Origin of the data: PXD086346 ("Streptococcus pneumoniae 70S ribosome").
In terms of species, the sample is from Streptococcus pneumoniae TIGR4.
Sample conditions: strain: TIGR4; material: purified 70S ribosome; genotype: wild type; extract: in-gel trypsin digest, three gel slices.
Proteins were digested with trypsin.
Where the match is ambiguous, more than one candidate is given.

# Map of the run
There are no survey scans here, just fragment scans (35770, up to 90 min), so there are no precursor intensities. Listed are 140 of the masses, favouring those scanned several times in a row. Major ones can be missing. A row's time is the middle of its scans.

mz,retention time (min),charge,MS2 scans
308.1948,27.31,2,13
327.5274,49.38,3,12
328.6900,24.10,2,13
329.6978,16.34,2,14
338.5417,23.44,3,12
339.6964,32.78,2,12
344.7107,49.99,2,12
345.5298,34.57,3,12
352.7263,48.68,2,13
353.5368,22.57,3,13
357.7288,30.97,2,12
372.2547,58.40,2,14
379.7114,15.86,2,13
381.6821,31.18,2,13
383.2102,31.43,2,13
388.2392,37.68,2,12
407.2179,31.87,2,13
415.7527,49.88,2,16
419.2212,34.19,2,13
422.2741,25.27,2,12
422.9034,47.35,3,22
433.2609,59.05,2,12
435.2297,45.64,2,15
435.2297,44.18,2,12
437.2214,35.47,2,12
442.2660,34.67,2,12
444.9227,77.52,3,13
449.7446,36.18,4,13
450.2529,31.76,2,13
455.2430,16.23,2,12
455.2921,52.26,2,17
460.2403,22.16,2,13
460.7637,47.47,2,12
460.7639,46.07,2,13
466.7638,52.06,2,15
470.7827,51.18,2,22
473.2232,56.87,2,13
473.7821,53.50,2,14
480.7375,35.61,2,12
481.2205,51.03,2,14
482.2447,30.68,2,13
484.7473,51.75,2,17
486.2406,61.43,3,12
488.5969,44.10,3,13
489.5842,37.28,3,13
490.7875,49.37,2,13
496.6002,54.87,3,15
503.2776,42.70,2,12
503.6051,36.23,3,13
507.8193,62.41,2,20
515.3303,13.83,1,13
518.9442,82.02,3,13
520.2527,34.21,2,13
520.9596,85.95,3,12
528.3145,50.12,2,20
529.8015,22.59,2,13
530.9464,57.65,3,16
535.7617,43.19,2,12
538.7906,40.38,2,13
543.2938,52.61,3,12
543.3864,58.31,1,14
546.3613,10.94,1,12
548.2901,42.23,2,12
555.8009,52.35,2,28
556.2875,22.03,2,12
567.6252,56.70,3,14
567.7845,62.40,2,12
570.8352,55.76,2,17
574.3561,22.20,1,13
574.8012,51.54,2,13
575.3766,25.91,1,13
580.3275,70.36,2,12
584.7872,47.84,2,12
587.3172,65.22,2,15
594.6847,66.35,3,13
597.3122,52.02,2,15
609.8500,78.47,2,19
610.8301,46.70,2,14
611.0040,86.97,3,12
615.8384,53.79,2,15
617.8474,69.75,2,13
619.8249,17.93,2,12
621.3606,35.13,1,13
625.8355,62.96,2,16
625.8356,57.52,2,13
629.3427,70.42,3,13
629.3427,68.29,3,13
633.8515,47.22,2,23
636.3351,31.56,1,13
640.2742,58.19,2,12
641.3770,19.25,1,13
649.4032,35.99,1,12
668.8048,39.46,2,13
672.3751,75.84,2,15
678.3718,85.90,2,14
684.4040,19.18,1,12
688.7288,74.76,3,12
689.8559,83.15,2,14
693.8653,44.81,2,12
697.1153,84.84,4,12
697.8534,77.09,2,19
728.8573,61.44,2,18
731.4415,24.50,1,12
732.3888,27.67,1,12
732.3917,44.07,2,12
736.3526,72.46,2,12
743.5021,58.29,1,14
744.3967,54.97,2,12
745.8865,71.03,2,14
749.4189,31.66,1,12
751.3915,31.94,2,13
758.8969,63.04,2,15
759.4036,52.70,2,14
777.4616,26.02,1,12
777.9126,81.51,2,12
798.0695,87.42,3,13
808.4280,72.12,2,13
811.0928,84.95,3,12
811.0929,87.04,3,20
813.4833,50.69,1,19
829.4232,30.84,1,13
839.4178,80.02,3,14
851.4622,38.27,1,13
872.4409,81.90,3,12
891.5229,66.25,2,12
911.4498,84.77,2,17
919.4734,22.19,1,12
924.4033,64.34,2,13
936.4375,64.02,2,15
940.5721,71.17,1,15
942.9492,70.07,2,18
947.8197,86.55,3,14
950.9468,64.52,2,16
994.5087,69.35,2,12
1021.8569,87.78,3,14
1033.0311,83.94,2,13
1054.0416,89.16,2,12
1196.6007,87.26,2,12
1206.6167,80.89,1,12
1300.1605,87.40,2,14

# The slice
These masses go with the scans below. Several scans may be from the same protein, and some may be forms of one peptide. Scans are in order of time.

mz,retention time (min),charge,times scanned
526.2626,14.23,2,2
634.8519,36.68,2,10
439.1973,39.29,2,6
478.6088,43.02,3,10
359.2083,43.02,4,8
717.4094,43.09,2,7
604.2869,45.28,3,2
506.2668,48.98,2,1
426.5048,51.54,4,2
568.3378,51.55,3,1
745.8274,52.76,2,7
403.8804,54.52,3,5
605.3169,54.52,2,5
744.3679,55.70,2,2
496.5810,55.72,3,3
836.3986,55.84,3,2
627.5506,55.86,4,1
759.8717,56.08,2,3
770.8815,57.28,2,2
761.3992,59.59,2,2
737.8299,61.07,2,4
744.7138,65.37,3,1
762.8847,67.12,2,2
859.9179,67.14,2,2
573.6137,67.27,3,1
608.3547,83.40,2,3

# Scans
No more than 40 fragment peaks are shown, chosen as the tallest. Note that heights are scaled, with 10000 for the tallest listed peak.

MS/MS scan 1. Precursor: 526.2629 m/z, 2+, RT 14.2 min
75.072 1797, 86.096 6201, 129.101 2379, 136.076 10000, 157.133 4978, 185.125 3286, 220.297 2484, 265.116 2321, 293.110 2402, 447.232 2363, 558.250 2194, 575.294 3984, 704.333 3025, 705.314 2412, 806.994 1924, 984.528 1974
What it could be:
* LAYEQSQGR - 0.90
From: Membrane protein (SP_1972, A0A0H2URT0)
Fragment matches: 447.232 y4, 575.294 y5 +Q, 704.333 y6 +E, 157.133 a2, 86.096 imm L/I, 136.076 imm Y

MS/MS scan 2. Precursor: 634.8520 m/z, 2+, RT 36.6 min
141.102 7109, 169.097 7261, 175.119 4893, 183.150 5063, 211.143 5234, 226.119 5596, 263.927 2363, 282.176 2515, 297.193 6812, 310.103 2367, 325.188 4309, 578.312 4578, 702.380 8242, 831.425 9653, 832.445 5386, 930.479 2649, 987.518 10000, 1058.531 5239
What it could be:
* IPAGVETGQQIR - 0.99
From: Chaperone protein DnaJ (dnaJ, P95830)
Fragment matches: 175.119 y1 +R, 702.380 y6, 831.425 y7 +E, 987.518 y9 +GV, 578.312 y11++ +PA, 211.143 b2 +IP, 282.176 b3 +A, 183.150 a2, 141.102 PA-CO internal, 169.097 PA internal, 226.119 PAG internal, 325.188 PAGV internal

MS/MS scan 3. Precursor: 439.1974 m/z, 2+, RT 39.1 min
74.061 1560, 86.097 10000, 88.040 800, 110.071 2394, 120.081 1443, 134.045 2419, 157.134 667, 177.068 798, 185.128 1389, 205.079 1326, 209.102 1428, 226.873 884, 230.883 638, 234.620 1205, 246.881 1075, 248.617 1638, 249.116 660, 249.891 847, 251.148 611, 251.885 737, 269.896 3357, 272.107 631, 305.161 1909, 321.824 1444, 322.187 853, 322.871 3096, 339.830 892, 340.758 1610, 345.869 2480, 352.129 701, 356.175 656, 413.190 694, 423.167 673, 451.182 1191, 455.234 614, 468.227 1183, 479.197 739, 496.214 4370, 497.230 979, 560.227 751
What it could be:
* M[Oxidation]GFAHLAD - 0.99
From: Oligopeptide transport ATP-binding protein AmiE (amiE, P0A2U8)
Fragment matches: 134.045 y1 +D, 205.079 y2 +A, 455.234 y4 +HL, 352.129 b3 +M[Oxidation]GF, 423.167 b4 +A, 560.227 b5 +H, 177.068 a2, 322.187 AHL internal, 413.190 GFAH internal, 86.097 imm L/I, 88.040 imm D, 110.071 imm H, 120.081 imm F

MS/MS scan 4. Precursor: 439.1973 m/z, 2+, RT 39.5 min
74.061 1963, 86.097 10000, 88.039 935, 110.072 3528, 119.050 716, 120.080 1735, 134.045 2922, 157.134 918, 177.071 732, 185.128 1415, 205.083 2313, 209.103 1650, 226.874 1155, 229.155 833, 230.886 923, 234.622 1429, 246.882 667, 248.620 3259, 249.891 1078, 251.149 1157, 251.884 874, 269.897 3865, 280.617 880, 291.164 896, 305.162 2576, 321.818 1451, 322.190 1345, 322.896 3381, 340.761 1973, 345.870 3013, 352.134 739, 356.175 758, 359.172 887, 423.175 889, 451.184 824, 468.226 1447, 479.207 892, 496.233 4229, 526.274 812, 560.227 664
Same precursor as scan 3 and at about the same time. Recurring here: scan 3's b3, b4, b5, y1 and y2.
What it could be:
* M[Oxidation]GFAHLAD - 0.99
From: Oligopeptide transport ATP-binding protein AmiE (amiE, P0A2U8)
Fragment matches: 134.045 y1 +D, 205.083 y2 +A, 352.134 b3 +M[Oxidation]GF, 423.175 b4 +A, 560.227 b5 +H, 280.617 b5++, 359.172 b4-CH4SO, 496.233 b5-CH4SO, 177.071 a2, 322.190 AHL internal, 356.175 FAH internal, 86.097 imm L/I, 88.039 imm D, 110.072 imm H, 120.080 imm F

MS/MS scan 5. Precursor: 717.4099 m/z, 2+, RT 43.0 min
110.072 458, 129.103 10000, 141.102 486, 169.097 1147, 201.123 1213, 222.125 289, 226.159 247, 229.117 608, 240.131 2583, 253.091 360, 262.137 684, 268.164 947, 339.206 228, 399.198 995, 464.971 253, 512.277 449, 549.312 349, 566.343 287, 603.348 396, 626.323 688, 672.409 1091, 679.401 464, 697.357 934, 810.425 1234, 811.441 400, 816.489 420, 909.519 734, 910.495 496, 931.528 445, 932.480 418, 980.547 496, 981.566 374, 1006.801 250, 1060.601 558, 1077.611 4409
What it could be:
* VEKPAVIANLHDK - 0.99
From: Oligopeptide transport ATP-binding protein AmiE (amiE, P0A2U8)
Fragment matches: 262.137 y2 +DK, 399.198 y3 +H, 512.277 y4 +L, 626.323 y5 +N, 697.357 y6 +A, 909.519 y8 +VI, 980.547 y9 +A, 1077.611 y10 +P, 603.348 y11++ +K, 229.117 b2 +VE, 339.206 b3-H2O, 201.123 a2, 268.164 PAV internal, 110.072 imm H

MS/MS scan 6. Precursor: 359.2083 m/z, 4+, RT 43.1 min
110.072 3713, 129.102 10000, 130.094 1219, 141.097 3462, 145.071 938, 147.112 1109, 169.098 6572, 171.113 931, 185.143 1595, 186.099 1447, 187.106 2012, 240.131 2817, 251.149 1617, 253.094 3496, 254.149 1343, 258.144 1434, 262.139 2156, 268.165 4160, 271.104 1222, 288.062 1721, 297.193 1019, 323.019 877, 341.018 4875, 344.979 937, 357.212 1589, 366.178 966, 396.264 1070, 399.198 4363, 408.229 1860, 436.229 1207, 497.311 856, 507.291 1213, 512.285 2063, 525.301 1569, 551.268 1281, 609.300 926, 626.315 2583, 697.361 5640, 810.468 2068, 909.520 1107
The same neutral mass as scan 5, in a different charge state and at about the same time. Recurring here: scan 5's y2, y3, y4, y5, y6 and y8.
What it could be:
* VEKPAVIANLHDK - 0.99
From: Oligopeptide transport ATP-binding protein AmiE (amiE, P0A2U8)
Fragment matches: 147.112 y1 +K, 262.139 y2 +D, 399.198 y3 +H, 512.285 y4 +L, 626.315 y5 +N, 697.361 y6 +A, 909.520 y8 +VI, 357.212 b3 +VEK, 525.301 b5 +PA, 129.102 y1-H2O, 609.300 y5-NH3, 507.291 b5-H2O, 254.149 b5-H2O++, 268.165 PAV internal, 297.193 KPA internal, 366.178 LHD internal, 436.229 ANLH internal, 110.072 imm H

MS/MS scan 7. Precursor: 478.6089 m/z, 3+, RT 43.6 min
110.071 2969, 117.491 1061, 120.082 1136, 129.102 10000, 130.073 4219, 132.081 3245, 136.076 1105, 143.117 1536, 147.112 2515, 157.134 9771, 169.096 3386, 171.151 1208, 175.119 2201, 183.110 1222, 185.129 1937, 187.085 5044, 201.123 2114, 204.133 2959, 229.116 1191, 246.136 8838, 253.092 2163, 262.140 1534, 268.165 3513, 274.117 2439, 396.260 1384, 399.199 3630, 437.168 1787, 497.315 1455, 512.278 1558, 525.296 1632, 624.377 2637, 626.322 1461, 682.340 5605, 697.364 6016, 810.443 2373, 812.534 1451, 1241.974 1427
Same neutral mass as scan 5, at another charge. Recurring here: scan 5's b2, y2, y3, y4, y5 and y6.
What it could be:
* VEKPAVIANLHDK - 0.99
From: Oligopeptide transport ATP-binding protein AmiE (amiE, P0A2U8)
Fragment matches: 147.112 y1 +K, 262.140 y2 +D, 399.199 y3 +H, 512.278 y4 +L, 626.322 y5 +N, 697.364 y6 +A, 810.443 y7 +I, 229.116 b2 +VE, 525.296 b5 +KPA, 624.377 b6 +V, 129.102 y1-H2O, 201.123 a2, 268.165 PAV internal, 396.260 KPAV internal, 110.071 imm H

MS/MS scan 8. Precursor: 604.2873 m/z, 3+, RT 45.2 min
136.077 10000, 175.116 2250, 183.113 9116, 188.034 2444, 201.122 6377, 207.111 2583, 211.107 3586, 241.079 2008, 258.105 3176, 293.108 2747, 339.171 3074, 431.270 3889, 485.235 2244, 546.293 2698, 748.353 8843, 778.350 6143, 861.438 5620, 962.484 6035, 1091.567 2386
What it could be:
* EVQEAYETLSDDQKR - 0.90
From: Chaperone protein DnaJ (dnaJ, P95830)
Fragment matches: 175.116 y1 +R, 431.270 y3 +QK, 546.293 y4 +D, 748.353 y6 +SD, 861.438 y7 +L, 962.484 y8 +T, 211.107 b2-H2O, 201.122 a2, 258.105 QE internal, 293.108 YE internal, 136.077 imm Y

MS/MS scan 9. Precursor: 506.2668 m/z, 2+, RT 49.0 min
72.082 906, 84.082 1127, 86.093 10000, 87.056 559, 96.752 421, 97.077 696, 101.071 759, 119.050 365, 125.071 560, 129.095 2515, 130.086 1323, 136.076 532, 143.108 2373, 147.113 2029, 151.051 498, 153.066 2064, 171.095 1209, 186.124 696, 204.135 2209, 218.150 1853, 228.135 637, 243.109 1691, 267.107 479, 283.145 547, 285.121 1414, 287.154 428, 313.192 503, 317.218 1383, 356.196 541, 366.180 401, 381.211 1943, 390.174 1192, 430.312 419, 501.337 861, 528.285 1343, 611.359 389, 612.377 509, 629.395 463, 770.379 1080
What it could be:
* AGLNQFYAK - 0.99
From: Membrane protein (SP_1972, A0A0H2URT0)
Fragment matches: 147.113 y1 +K, 218.150 y2 +A, 381.211 y3 +Y, 528.285 y4 +F, 770.379 y6 +NQ, 356.196 b4, 130.086 y1-NH3, 101.071 a2, 84.082 imm K-NH3, 87.056 imm N, 136.076 imm Y

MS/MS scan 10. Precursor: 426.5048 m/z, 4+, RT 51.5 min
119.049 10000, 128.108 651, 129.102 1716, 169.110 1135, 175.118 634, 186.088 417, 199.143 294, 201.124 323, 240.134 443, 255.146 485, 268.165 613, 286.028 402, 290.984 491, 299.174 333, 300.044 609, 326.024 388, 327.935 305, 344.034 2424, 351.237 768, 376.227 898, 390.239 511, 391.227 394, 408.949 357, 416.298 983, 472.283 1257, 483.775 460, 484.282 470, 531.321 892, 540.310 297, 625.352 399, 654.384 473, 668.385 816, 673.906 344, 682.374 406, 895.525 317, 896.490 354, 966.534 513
Against scan 5, the neutral mass is about 269.18 Da heavier. Moved by the same mass: scan 5's y2 to 531.321 (y4 here), y3 to 668.385 (y5 here), y5 to 895.525 (y7 here), y6 to 966.534 (y8 here).
What it could be:
* VEKPAVIANLHDKIR - 0.99
From: Oligopeptide transport ATP-binding protein AmiE (amiE, P0A2U8)
Fragment matches: 175.118 y1 +R, 416.298 y3 +KI, 531.321 y4 +D, 668.385 y5 +H, 895.525 y7 +NL, 299.174 y7+++, 966.534 y8 +A, 483.775 y8++, 540.310 y9++ +I, 673.906 y12++ +PAV, 201.124 a2

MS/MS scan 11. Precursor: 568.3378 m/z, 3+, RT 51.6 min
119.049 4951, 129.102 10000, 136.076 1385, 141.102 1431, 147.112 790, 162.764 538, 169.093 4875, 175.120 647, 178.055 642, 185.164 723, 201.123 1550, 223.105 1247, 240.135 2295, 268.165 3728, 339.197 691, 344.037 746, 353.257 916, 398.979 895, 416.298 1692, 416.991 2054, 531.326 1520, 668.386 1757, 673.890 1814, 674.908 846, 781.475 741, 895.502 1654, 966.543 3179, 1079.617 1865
The same neutral mass as scan 10, in a different charge state and at about the same time. Shared peaks include scan 10's y1, y3, y4, y5, y8 and y12++.
What it could be:
* VEKPAVIANLHDKIR - 0.99
From: Oligopeptide transport ATP-binding protein AmiE (amiE, P0A2U8)
Fragment matches: 175.120 y1 +R, 416.298 y3 +KI, 531.326 y4 +D, 668.386 y5 +H, 781.475 y6 +L, 895.502 y7 +N, 966.543 y8 +A, 1079.617 y9 +I, 673.890 y12++ +PAV, 339.197 b3-H2O, 201.123 a2, 268.165 PAV internal

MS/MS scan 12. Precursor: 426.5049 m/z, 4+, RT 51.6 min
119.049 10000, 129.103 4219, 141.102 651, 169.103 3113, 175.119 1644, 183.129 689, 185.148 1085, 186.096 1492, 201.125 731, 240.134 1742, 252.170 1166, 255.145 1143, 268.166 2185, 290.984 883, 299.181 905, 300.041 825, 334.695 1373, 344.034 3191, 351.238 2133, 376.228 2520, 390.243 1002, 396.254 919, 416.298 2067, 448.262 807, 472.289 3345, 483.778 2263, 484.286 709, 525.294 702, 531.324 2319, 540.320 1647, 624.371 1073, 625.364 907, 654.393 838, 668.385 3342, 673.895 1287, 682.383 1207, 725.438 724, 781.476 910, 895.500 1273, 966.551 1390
Same precursor as scan 10 and at about the same time. Shared peaks include scan 10's y3, y4, y5, y7+++, y8, y8++, y9++ and y12++.
What it could be:
* VEKPAVIANLHDKIR - 0.99
From: Oligopeptide transport ATP-binding protein AmiE (amiE, P0A2U8)
Fragment matches: 175.119 y1 +R, 416.298 y3 +KI, 531.324 y4 +D, 668.385 y5 +H, 334.695 y5++, 781.476 y6 +L, 895.500 y7 +N, 448.262 y7++, 299.181 y7+++, 966.551 y8 +A, 483.778 y8++, 540.320 y9++ +I, 625.364 y11++ +AV, 673.895 y12++ +P, 624.371 b6, 201.125 a2, 268.166 PAV internal

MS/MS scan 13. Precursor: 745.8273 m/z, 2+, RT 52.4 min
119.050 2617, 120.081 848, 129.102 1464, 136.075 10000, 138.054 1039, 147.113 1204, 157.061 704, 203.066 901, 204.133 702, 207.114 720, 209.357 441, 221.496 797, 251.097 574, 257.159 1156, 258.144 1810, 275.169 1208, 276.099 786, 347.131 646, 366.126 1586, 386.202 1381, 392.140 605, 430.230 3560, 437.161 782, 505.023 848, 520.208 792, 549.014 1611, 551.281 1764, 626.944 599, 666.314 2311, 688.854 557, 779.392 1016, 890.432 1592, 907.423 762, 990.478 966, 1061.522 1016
What it could be:
* SDYAM[Oxidation]QIDFEQK - 0.99
From: Oligopeptide transport ATP-binding protein AmiE (amiE, P0A2U8)
Fragment matches: 147.113 y1 +K, 275.169 y2 +Q, 551.281 y4 +FE, 666.314 y5 +D, 779.392 y6 +I, 203.066 b2 +SD, 366.126 b3 +Y, 437.161 b4 +A, 129.102 y1-H2O, 257.159 y2-H2O, 258.144 y2-NH3, 386.202 y3-H2O, 890.432 y7-NH3, 1061.522 y9-CH4SO, 276.099 M[Oxidation]Q internal, 120.081 imm F, 136.075 imm Y

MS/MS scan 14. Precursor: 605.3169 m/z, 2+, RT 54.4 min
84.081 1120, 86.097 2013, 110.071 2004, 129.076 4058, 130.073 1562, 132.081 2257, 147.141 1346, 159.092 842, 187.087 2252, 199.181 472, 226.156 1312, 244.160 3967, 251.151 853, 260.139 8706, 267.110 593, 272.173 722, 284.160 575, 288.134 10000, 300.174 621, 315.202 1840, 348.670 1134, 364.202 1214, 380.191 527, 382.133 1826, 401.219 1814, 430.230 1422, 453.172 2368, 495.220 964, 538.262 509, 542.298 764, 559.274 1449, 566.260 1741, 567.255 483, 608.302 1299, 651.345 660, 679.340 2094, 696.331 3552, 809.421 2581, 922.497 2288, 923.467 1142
What it could be:
* TWLLHEDAPK - 0.99
From: Oligopeptide transport ATP-binding protein AmiE (amiE, P0A2U8)
Fragment matches: 315.202 y3 +APK, 430.230 y4 +D, 559.274 y5 +E, 696.331 y6 +H, 348.670 y6++, 809.421 y7 +L, 922.497 y8 +L, 288.134 b2 +TW, 401.219 b3 +L, 226.156 y2-H2O, 260.139 a2, 251.151 LH internal, 267.110 HE internal, 380.191 LHE internal, 382.133 HED internal, 453.172 HEDA internal, 495.220 LHED internal, 84.081 imm K-NH3, 86.097 imm L/I, 110.071 imm H, 159.092 imm W

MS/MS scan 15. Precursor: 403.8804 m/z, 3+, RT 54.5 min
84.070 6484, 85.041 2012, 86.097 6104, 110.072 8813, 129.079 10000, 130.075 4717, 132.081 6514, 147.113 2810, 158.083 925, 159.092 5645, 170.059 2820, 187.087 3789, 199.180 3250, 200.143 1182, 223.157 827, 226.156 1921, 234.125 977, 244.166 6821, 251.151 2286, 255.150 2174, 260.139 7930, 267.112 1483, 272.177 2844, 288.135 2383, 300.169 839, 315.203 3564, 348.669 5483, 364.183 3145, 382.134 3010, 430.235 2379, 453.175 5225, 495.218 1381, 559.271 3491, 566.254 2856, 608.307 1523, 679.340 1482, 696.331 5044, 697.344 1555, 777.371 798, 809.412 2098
The same neutral mass as scan 14, in a different charge state and at about the same time. Recurring here: that scan's b2, y3, y4, y5, y6, y6++ and y7.
What it could be:
* TWLLHEDAPK - 0.99
From: Oligopeptide transport ATP-binding protein AmiE (amiE, P0A2U8)
Fragment matches: 147.113 y1 +K, 244.166 y2 +P, 315.203 y3 +A, 430.235 y4 +D, 559.271 y5 +E, 696.331 y6 +H, 348.669 y6++, 809.412 y7 +L, 288.135 b2 +TW, 226.156 y2-H2O, 260.139 a2, 223.157 LH-CO internal, 251.151 LH internal, 272.177 WL-CO internal, 300.169 WL internal, 382.134 HED internal, 453.175 HEDA internal, 495.218 LHED internal, 86.097 imm L/I, 110.072 imm H, 159.092 imm W

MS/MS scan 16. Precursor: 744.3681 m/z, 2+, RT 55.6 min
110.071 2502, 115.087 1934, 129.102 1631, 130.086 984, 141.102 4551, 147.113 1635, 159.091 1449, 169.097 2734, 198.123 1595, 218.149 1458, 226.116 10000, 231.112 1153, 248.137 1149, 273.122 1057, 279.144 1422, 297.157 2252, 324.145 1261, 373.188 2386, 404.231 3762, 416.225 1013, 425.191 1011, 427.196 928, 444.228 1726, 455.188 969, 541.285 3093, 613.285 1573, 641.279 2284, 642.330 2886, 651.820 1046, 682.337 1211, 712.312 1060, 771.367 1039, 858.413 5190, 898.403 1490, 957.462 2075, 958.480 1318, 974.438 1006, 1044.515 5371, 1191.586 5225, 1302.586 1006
What it could be:
* APQFSVSETHWAK - 0.99
From: Oligopeptide transport ATP-binding protein AmiE (amiE, P0A2U8)
Fragment matches: 147.113 y1 +K, 218.149 y2 +A, 404.231 y3 +W, 541.285 y4 +H, 642.330 y5 +T, 771.367 y6 +E, 858.413 y7 +S, 957.462 y8 +V, 1044.515 y9 +S, 1191.586 y10 +F, 169.097 b2 +AP, 297.157 b3 +Q, 444.228 b4 +F, 129.102 y1-H2O, 130.086 y1-NH3, 1302.586 y11-NH3, 651.820 y11-NH3++, 279.144 b3-H2O, 427.196 b4-NH3, 141.102 a2, 324.145 HW internal, 373.188 PQF internal, 425.191 THW internal, 455.188 SETH internal, 110.071 imm H, 159.091 imm W

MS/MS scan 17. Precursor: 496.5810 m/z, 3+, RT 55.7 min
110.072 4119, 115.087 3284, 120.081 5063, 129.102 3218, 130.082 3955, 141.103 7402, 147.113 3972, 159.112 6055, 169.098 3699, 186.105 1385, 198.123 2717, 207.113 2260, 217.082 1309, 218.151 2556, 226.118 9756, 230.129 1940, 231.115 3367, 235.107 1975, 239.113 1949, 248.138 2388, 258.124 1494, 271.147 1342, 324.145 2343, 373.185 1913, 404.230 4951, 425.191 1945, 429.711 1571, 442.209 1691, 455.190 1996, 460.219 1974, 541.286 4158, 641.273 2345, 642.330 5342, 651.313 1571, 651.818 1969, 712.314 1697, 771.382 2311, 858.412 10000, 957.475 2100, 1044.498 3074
Same neutral mass as scan 16, at another charge and at about the same time. The peaks in common include scan 16's y2, y3, y4, y5, y6, y7, y8 and y9.
What it could be:
* APQFSVSETHWAK - 0.99
From: Oligopeptide transport ATP-binding protein AmiE (amiE, P0A2U8)
Fragment matches: 147.113 y1 +K, 218.151 y2 +A, 404.230 y3 +W, 541.286 y4 +H, 271.147 y4++, 642.330 y5 +T, 771.382 y6 +E, 858.412 y7 +S, 429.711 y7++, 957.475 y8 +V, 1044.498 y9 +S, 169.098 b2 +AP, 129.102 y1-H2O, 651.313 y11-H2O++, 651.818 y11-NH3++, 141.103 a2, 198.123 PQ-CO internal, 207.113 FS-CO internal, 217.082 SE internal, 226.118 PQ internal, 230.129 WA-CO internal, 235.107 FS internal, 239.113 TH internal, 258.124 WA internal, 324.145 HW internal, 373.185 PQF internal, 425.191 THW internal, 455.190 SETH internal, 460.219 PQFS internal, 110.072 imm H, 120.081 imm F

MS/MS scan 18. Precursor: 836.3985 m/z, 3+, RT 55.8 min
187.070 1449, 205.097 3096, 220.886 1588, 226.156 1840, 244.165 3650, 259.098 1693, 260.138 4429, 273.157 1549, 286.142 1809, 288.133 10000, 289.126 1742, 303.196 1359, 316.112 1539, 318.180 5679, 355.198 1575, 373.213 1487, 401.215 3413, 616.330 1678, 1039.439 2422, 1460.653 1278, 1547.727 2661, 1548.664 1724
What it could be:
* FGLIDGEEVSEQDTENKKDEPK - 0.90
From: Protein RecA (recA, P0A451)
Fragment matches: 244.165 y2 +PK, 373.213 y3 +E, 616.330 y5 +KD, 1547.727 y13, 205.097 b2 +FG, 318.180 b3 +L, 226.156 y2-H2O, 355.198 y3-H2O, 286.142 IDG internal, 316.112 GEE internal

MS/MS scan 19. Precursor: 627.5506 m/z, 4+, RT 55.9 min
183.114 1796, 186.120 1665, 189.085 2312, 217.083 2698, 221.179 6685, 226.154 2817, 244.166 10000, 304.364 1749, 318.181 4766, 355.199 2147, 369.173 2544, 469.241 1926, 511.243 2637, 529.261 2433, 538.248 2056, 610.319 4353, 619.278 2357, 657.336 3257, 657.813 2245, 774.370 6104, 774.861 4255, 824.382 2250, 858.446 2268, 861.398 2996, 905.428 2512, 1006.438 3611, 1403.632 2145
What it could be:
* FGLIDGEEVSEQDTENKKDEPK - 0.60
* none of these - 0.40
From: Protein RecA (recA, P0A451), if the peptide is right
Fragment matches: 244.166 y2 +PK, 774.370 y13++, 318.181 b3 +FGL, 861.398 b8, 226.154 y2-H2O, 355.199 y3-H2O, 657.813 y11-NH3++

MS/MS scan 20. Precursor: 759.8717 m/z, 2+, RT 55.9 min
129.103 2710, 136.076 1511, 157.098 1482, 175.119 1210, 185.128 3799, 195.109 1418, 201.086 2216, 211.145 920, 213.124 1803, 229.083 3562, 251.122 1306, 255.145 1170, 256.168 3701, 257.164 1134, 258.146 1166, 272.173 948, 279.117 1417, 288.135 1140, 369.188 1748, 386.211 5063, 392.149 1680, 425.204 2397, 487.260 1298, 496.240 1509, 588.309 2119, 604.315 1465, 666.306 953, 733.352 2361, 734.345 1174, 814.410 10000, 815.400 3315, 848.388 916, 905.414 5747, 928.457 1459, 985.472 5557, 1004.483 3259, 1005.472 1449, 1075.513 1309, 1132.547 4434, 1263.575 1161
What it could be:
* VGVMFGNPETTPGGR - 0.99
From: Protein RecA (recA, P0A451)
Fragment matches: 175.119 y1 +R, 386.211 y4 +PGG, 487.260 y5 +T, 588.309 y6 +T, 814.410 y8 +PE, 928.457 y9 +N, 985.472 y10 +G, 1132.547 y11 +F, 1263.575 y12 +M, 157.098 b2 +VG, 256.168 b3 +V, 369.188 y4-NH3, 129.103 a2, 251.122 MF-CO internal, 279.117 MF internal

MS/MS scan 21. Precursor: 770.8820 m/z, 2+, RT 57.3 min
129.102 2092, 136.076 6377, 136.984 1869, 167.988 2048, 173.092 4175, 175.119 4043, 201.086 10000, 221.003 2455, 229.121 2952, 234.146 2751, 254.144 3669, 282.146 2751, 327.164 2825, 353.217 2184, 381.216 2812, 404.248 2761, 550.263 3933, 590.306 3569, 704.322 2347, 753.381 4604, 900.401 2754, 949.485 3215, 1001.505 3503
What it could be:
* EAVVEIM[Oxidation]YGEGISK - 0.90
From: Protein RecA (recA, P0A451)
Fragment matches: 234.146 y2 +SK, 404.248 y4 +GI, 590.306 y6 +GE, 753.381 y7 +Y, 900.401 y8 +M[Oxidation], 201.086 b2 +EA, 129.102 y1-H2O, 282.146 b3-H2O, 381.216 b4-H2O, 173.092 a2, 136.076 imm Y

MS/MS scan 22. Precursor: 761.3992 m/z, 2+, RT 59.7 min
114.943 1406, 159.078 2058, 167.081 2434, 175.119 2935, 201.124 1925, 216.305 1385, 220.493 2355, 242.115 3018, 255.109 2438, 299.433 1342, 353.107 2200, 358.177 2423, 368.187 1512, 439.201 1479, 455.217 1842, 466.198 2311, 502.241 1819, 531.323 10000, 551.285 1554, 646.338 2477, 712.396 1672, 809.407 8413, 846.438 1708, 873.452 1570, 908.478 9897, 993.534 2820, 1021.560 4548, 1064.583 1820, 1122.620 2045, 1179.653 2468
What it could be:
* LDNGTIVYDGSLVR - 0.99
From: MORN repeat protein (SP_2027, A0A0H2URX0)
Fragment matches: 175.119 y1 +R, 531.323 y5, 809.407 y7 +YD, 908.478 y8 +V, 1021.560 y9 +I, 1122.620 y10 +T, 1179.653 y11 +G, 201.124 a2

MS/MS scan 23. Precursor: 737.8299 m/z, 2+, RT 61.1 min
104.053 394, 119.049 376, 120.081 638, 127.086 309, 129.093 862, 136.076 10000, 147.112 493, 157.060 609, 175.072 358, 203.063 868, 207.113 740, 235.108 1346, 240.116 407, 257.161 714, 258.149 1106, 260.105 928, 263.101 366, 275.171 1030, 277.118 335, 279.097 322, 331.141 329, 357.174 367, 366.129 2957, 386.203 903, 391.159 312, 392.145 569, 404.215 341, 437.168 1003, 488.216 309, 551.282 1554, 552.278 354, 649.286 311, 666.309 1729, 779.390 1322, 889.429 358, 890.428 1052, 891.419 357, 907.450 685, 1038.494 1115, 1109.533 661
Against scan 13, this peptide measures about 15.99 Da lighter. Recurring here: scan 13's b2, b3, b4, y1, y2, y4, y5 and y6.
What it could be:
* SDYAMQIDFEQK - 0.99
From: Oligopeptide transport ATP-binding protein AmiE (amiE, P0A2U8)
Fragment matches: 147.112 y1 +K, 275.171 y2 +Q, 404.215 y3 +E, 551.282 y4 +F, 666.309 y5 +D, 779.390 y6 +I, 907.450 y7 +Q, 1038.494 y8 +M, 1109.533 y9 +A, 203.063 b2 +SD, 366.129 b3 +Y, 437.168 b4 +A, 257.161 y2-H2O, 258.149 y2-NH3, 386.203 y3-H2O, 649.286 y5-NH3, 889.429 y7-H2O, 890.428 y7-NH3, 175.072 a2, 207.113 YA-CO internal, 235.108 YA internal, 260.105 MQ internal, 263.101 DF internal, 277.118 FE internal, 279.097 DY internal, 331.141 AMQ internal, 357.174 QID internal, 392.145 DFE internal, 488.216 MQID internal, 104.053 imm M, 120.081 imm F, 136.076 imm Y

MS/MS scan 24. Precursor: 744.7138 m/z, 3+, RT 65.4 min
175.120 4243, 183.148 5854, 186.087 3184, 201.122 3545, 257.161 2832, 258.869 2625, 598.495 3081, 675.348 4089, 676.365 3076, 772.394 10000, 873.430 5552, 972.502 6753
What it could be:
* GGAVGDQYVTVNVVTPTGLNDR - 0.90
From: Chaperone protein DnaJ (dnaJ, P95830)
Fragment matches: 175.120 y1 +R, 675.348 y6, 772.394 y7 +P, 873.430 y8 +T, 972.502 y9 +V, 186.087 b3 +GGA, 201.122 VT internal

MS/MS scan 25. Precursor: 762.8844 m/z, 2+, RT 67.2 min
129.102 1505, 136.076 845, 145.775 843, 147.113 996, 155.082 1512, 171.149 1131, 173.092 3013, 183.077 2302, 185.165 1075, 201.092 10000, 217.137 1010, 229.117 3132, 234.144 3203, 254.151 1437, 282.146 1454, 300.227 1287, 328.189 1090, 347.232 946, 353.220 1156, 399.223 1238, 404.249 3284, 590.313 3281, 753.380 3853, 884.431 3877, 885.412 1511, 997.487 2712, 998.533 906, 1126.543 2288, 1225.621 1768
Against scan 21, the neutral mass is about 16.00 Da lighter. Recurring here: scan 21's y2, y4, y6 and y7.
What it could be:
* EAVVEIMYGEGISK - 0.99
From: Protein RecA (recA, P0A451)
Fragment matches: 147.113 y1 +K, 234.144 y2 +S, 347.232 y3 +I, 404.249 y4 +G, 590.313 y6 +GE, 753.380 y7 +Y, 884.431 y8 +M, 997.487 y9 +I, 1126.543 y10 +E, 1225.621 y11 +V, 399.223 b4, 129.102 y1-H2O, 183.077 b2-H2O, 282.146 b3-H2O, 173.092 a2, 229.117 VE internal, 328.189 VVE internal, 136.076 imm Y

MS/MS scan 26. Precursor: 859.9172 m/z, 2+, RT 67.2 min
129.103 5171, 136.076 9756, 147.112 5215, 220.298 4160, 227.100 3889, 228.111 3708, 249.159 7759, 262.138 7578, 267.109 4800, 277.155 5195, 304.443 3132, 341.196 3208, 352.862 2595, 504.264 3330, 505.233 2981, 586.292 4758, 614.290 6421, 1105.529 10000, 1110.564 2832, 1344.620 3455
What it could be:
* YLAEHPEIFDEIDK - 0.90
From: Protein RecA (recA, P0A451)
Fragment matches: 147.112 y1 +K, 262.138 y2 +D, 504.264 y4 +EI, 1105.529 y9, 277.155 b2 +YL, 614.290 b5 +AEH, 1344.620 b11, 129.103 y1-H2O, 249.159 a2, 586.292 a5, 227.100 PE internal, 267.109 EH internal, 136.076 imm Y

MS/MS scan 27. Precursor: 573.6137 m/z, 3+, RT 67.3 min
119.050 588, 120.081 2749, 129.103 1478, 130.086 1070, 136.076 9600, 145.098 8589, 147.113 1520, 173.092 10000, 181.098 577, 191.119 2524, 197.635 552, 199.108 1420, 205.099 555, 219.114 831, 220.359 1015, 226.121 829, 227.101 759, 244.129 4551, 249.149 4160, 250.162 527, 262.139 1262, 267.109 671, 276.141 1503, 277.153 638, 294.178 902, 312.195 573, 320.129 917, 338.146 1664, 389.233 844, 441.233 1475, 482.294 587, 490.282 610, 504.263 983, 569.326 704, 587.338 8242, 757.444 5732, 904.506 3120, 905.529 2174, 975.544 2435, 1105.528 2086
The same neutral mass as scan 26, in a different charge state and at about the same time. The peaks in common include scan 26's b2, y1, y2, y4 and y9.
What it could be:
* YLAEHPEIFDEIDK - 0.90
From: Protein RecA (recA, P0A451)
Fragment matches: 147.113 y1 +K, 262.139 y2 +D, 504.263 y4 +EI, 1105.528 y9, 277.153 b2 +YL, 129.103 y1-H2O, 130.086 y1-NH3, 244.129 y2-H2O, 338.146 AEH internal, 120.081 imm F, 136.076 imm Y
Looks chimeric with: TAAFGLPTLEK (2+, m/z 574.32): 173.092 b2, 490.282 y4, 587.338 y5, 757.444 y7, 904.506 y8, 975.544 y9

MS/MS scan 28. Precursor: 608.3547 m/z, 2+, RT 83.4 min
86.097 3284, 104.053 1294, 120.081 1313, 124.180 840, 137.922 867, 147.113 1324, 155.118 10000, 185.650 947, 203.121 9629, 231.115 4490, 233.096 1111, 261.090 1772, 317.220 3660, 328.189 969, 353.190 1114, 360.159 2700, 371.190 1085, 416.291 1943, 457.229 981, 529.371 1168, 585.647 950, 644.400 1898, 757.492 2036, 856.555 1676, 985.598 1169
What it could be:
* VMEVLDLVGLK - 0.99
From: Cell division ATP-binding protein FtsE (ftsE, Q8DQH4)
Fragment matches: 147.113 y1 +K, 317.220 y3 +GL, 416.291 y4 +V, 529.371 y5 +L, 644.400 y6 +D, 757.492 y7 +L, 856.555 y8 +V, 985.598 y9 +E, 231.115 b2 +VM, 360.159 b3 +E, 203.121 a2, 233.096 ME-CO internal, 261.090 ME internal, 328.189 VLD internal, 457.229 EVLD internal, 86.097 imm L/I, 104.053 imm M

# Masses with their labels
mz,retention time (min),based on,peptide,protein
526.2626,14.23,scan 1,LAYEQSQGR,Membrane protein (A0A0H2URT0)
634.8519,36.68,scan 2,IPAGVETGQQIR,dnaJ
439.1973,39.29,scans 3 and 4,M[Oxidation]GFAHLAD,amiE
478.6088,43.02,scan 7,VEKPAVIANLHDK,amiE
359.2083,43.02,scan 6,VEKPAVIANLHDK,amiE
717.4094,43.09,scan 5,VEKPAVIANLHDK,amiE
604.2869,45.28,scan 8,EVQEAYETLSDDQKR,dnaJ
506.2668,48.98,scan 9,AGLNQFYAK,Membrane protein (A0A0H2URT0)
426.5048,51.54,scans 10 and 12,VEKPAVIANLHDKIR,amiE
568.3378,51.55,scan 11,VEKPAVIANLHDKIR,amiE
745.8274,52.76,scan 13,SDYAM[Oxidation]QIDFEQK,amiE
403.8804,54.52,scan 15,TWLLHEDAPK,amiE
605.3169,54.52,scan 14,TWLLHEDAPK,amiE
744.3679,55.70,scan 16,APQFSVSETHWAK,amiE
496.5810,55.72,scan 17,APQFSVSETHWAK,amiE
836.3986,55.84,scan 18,FGLIDGEEVSEQDTENKKDEPK,recA
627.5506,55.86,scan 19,FGLIDGEEVSEQDTENKKDEPK (uncertain),"recA, if the peptide is right"
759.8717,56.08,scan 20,VGVMFGNPETTPGGR,recA
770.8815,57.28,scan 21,EAVVEIM[Oxidation]YGEGISK,recA
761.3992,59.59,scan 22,LDNGTIVYDGSLVR,MORN repeat protein (A0A0H2URX0)
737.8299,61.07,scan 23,SDYAMQIDFEQK,amiE
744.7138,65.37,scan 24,GGAVGDQYVTVNVVTPTGLNDR,dnaJ
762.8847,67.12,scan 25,EAVVEIMYGEGISK,recA
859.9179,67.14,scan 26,YLAEHPEIFDEIDK,recA
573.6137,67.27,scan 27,YLAEHPEIFDEIDK,recA
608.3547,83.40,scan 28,VMEVLDLVGLK,ftsE

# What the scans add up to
- Scans 1 and 9: 2 peptides of Membrane protein (SP_1972, A0A0H2URT0). These scans cover residues 18-26 and 195-203 of its 235 residues.
- Scans 2, 8 and 24: 3 peptides of Chaperone protein DnaJ (dnaJ, P95830). These scans cover residues 48-62, 224-235 and 323-344 of its 378 residues.
- Scans 3, 4, 5, 6, 7, 10, 11, 12, 13, 14, 15, 16, 17 and 23: 6 peptides of Oligopeptide transport ATP-binding protein AmiE (amiE, P0A2U8). These scans cover residues 296-345 and 348-355 of its 355 residues.
- Scans 18, 20, 21, 25, 26 and 27: 4 peptides of Protein RecA (recA, P0A451). These scans cover residues 212-226, 274-287, 325-338 and 344-365 of its 388 residues. Scan 19 may belong here too.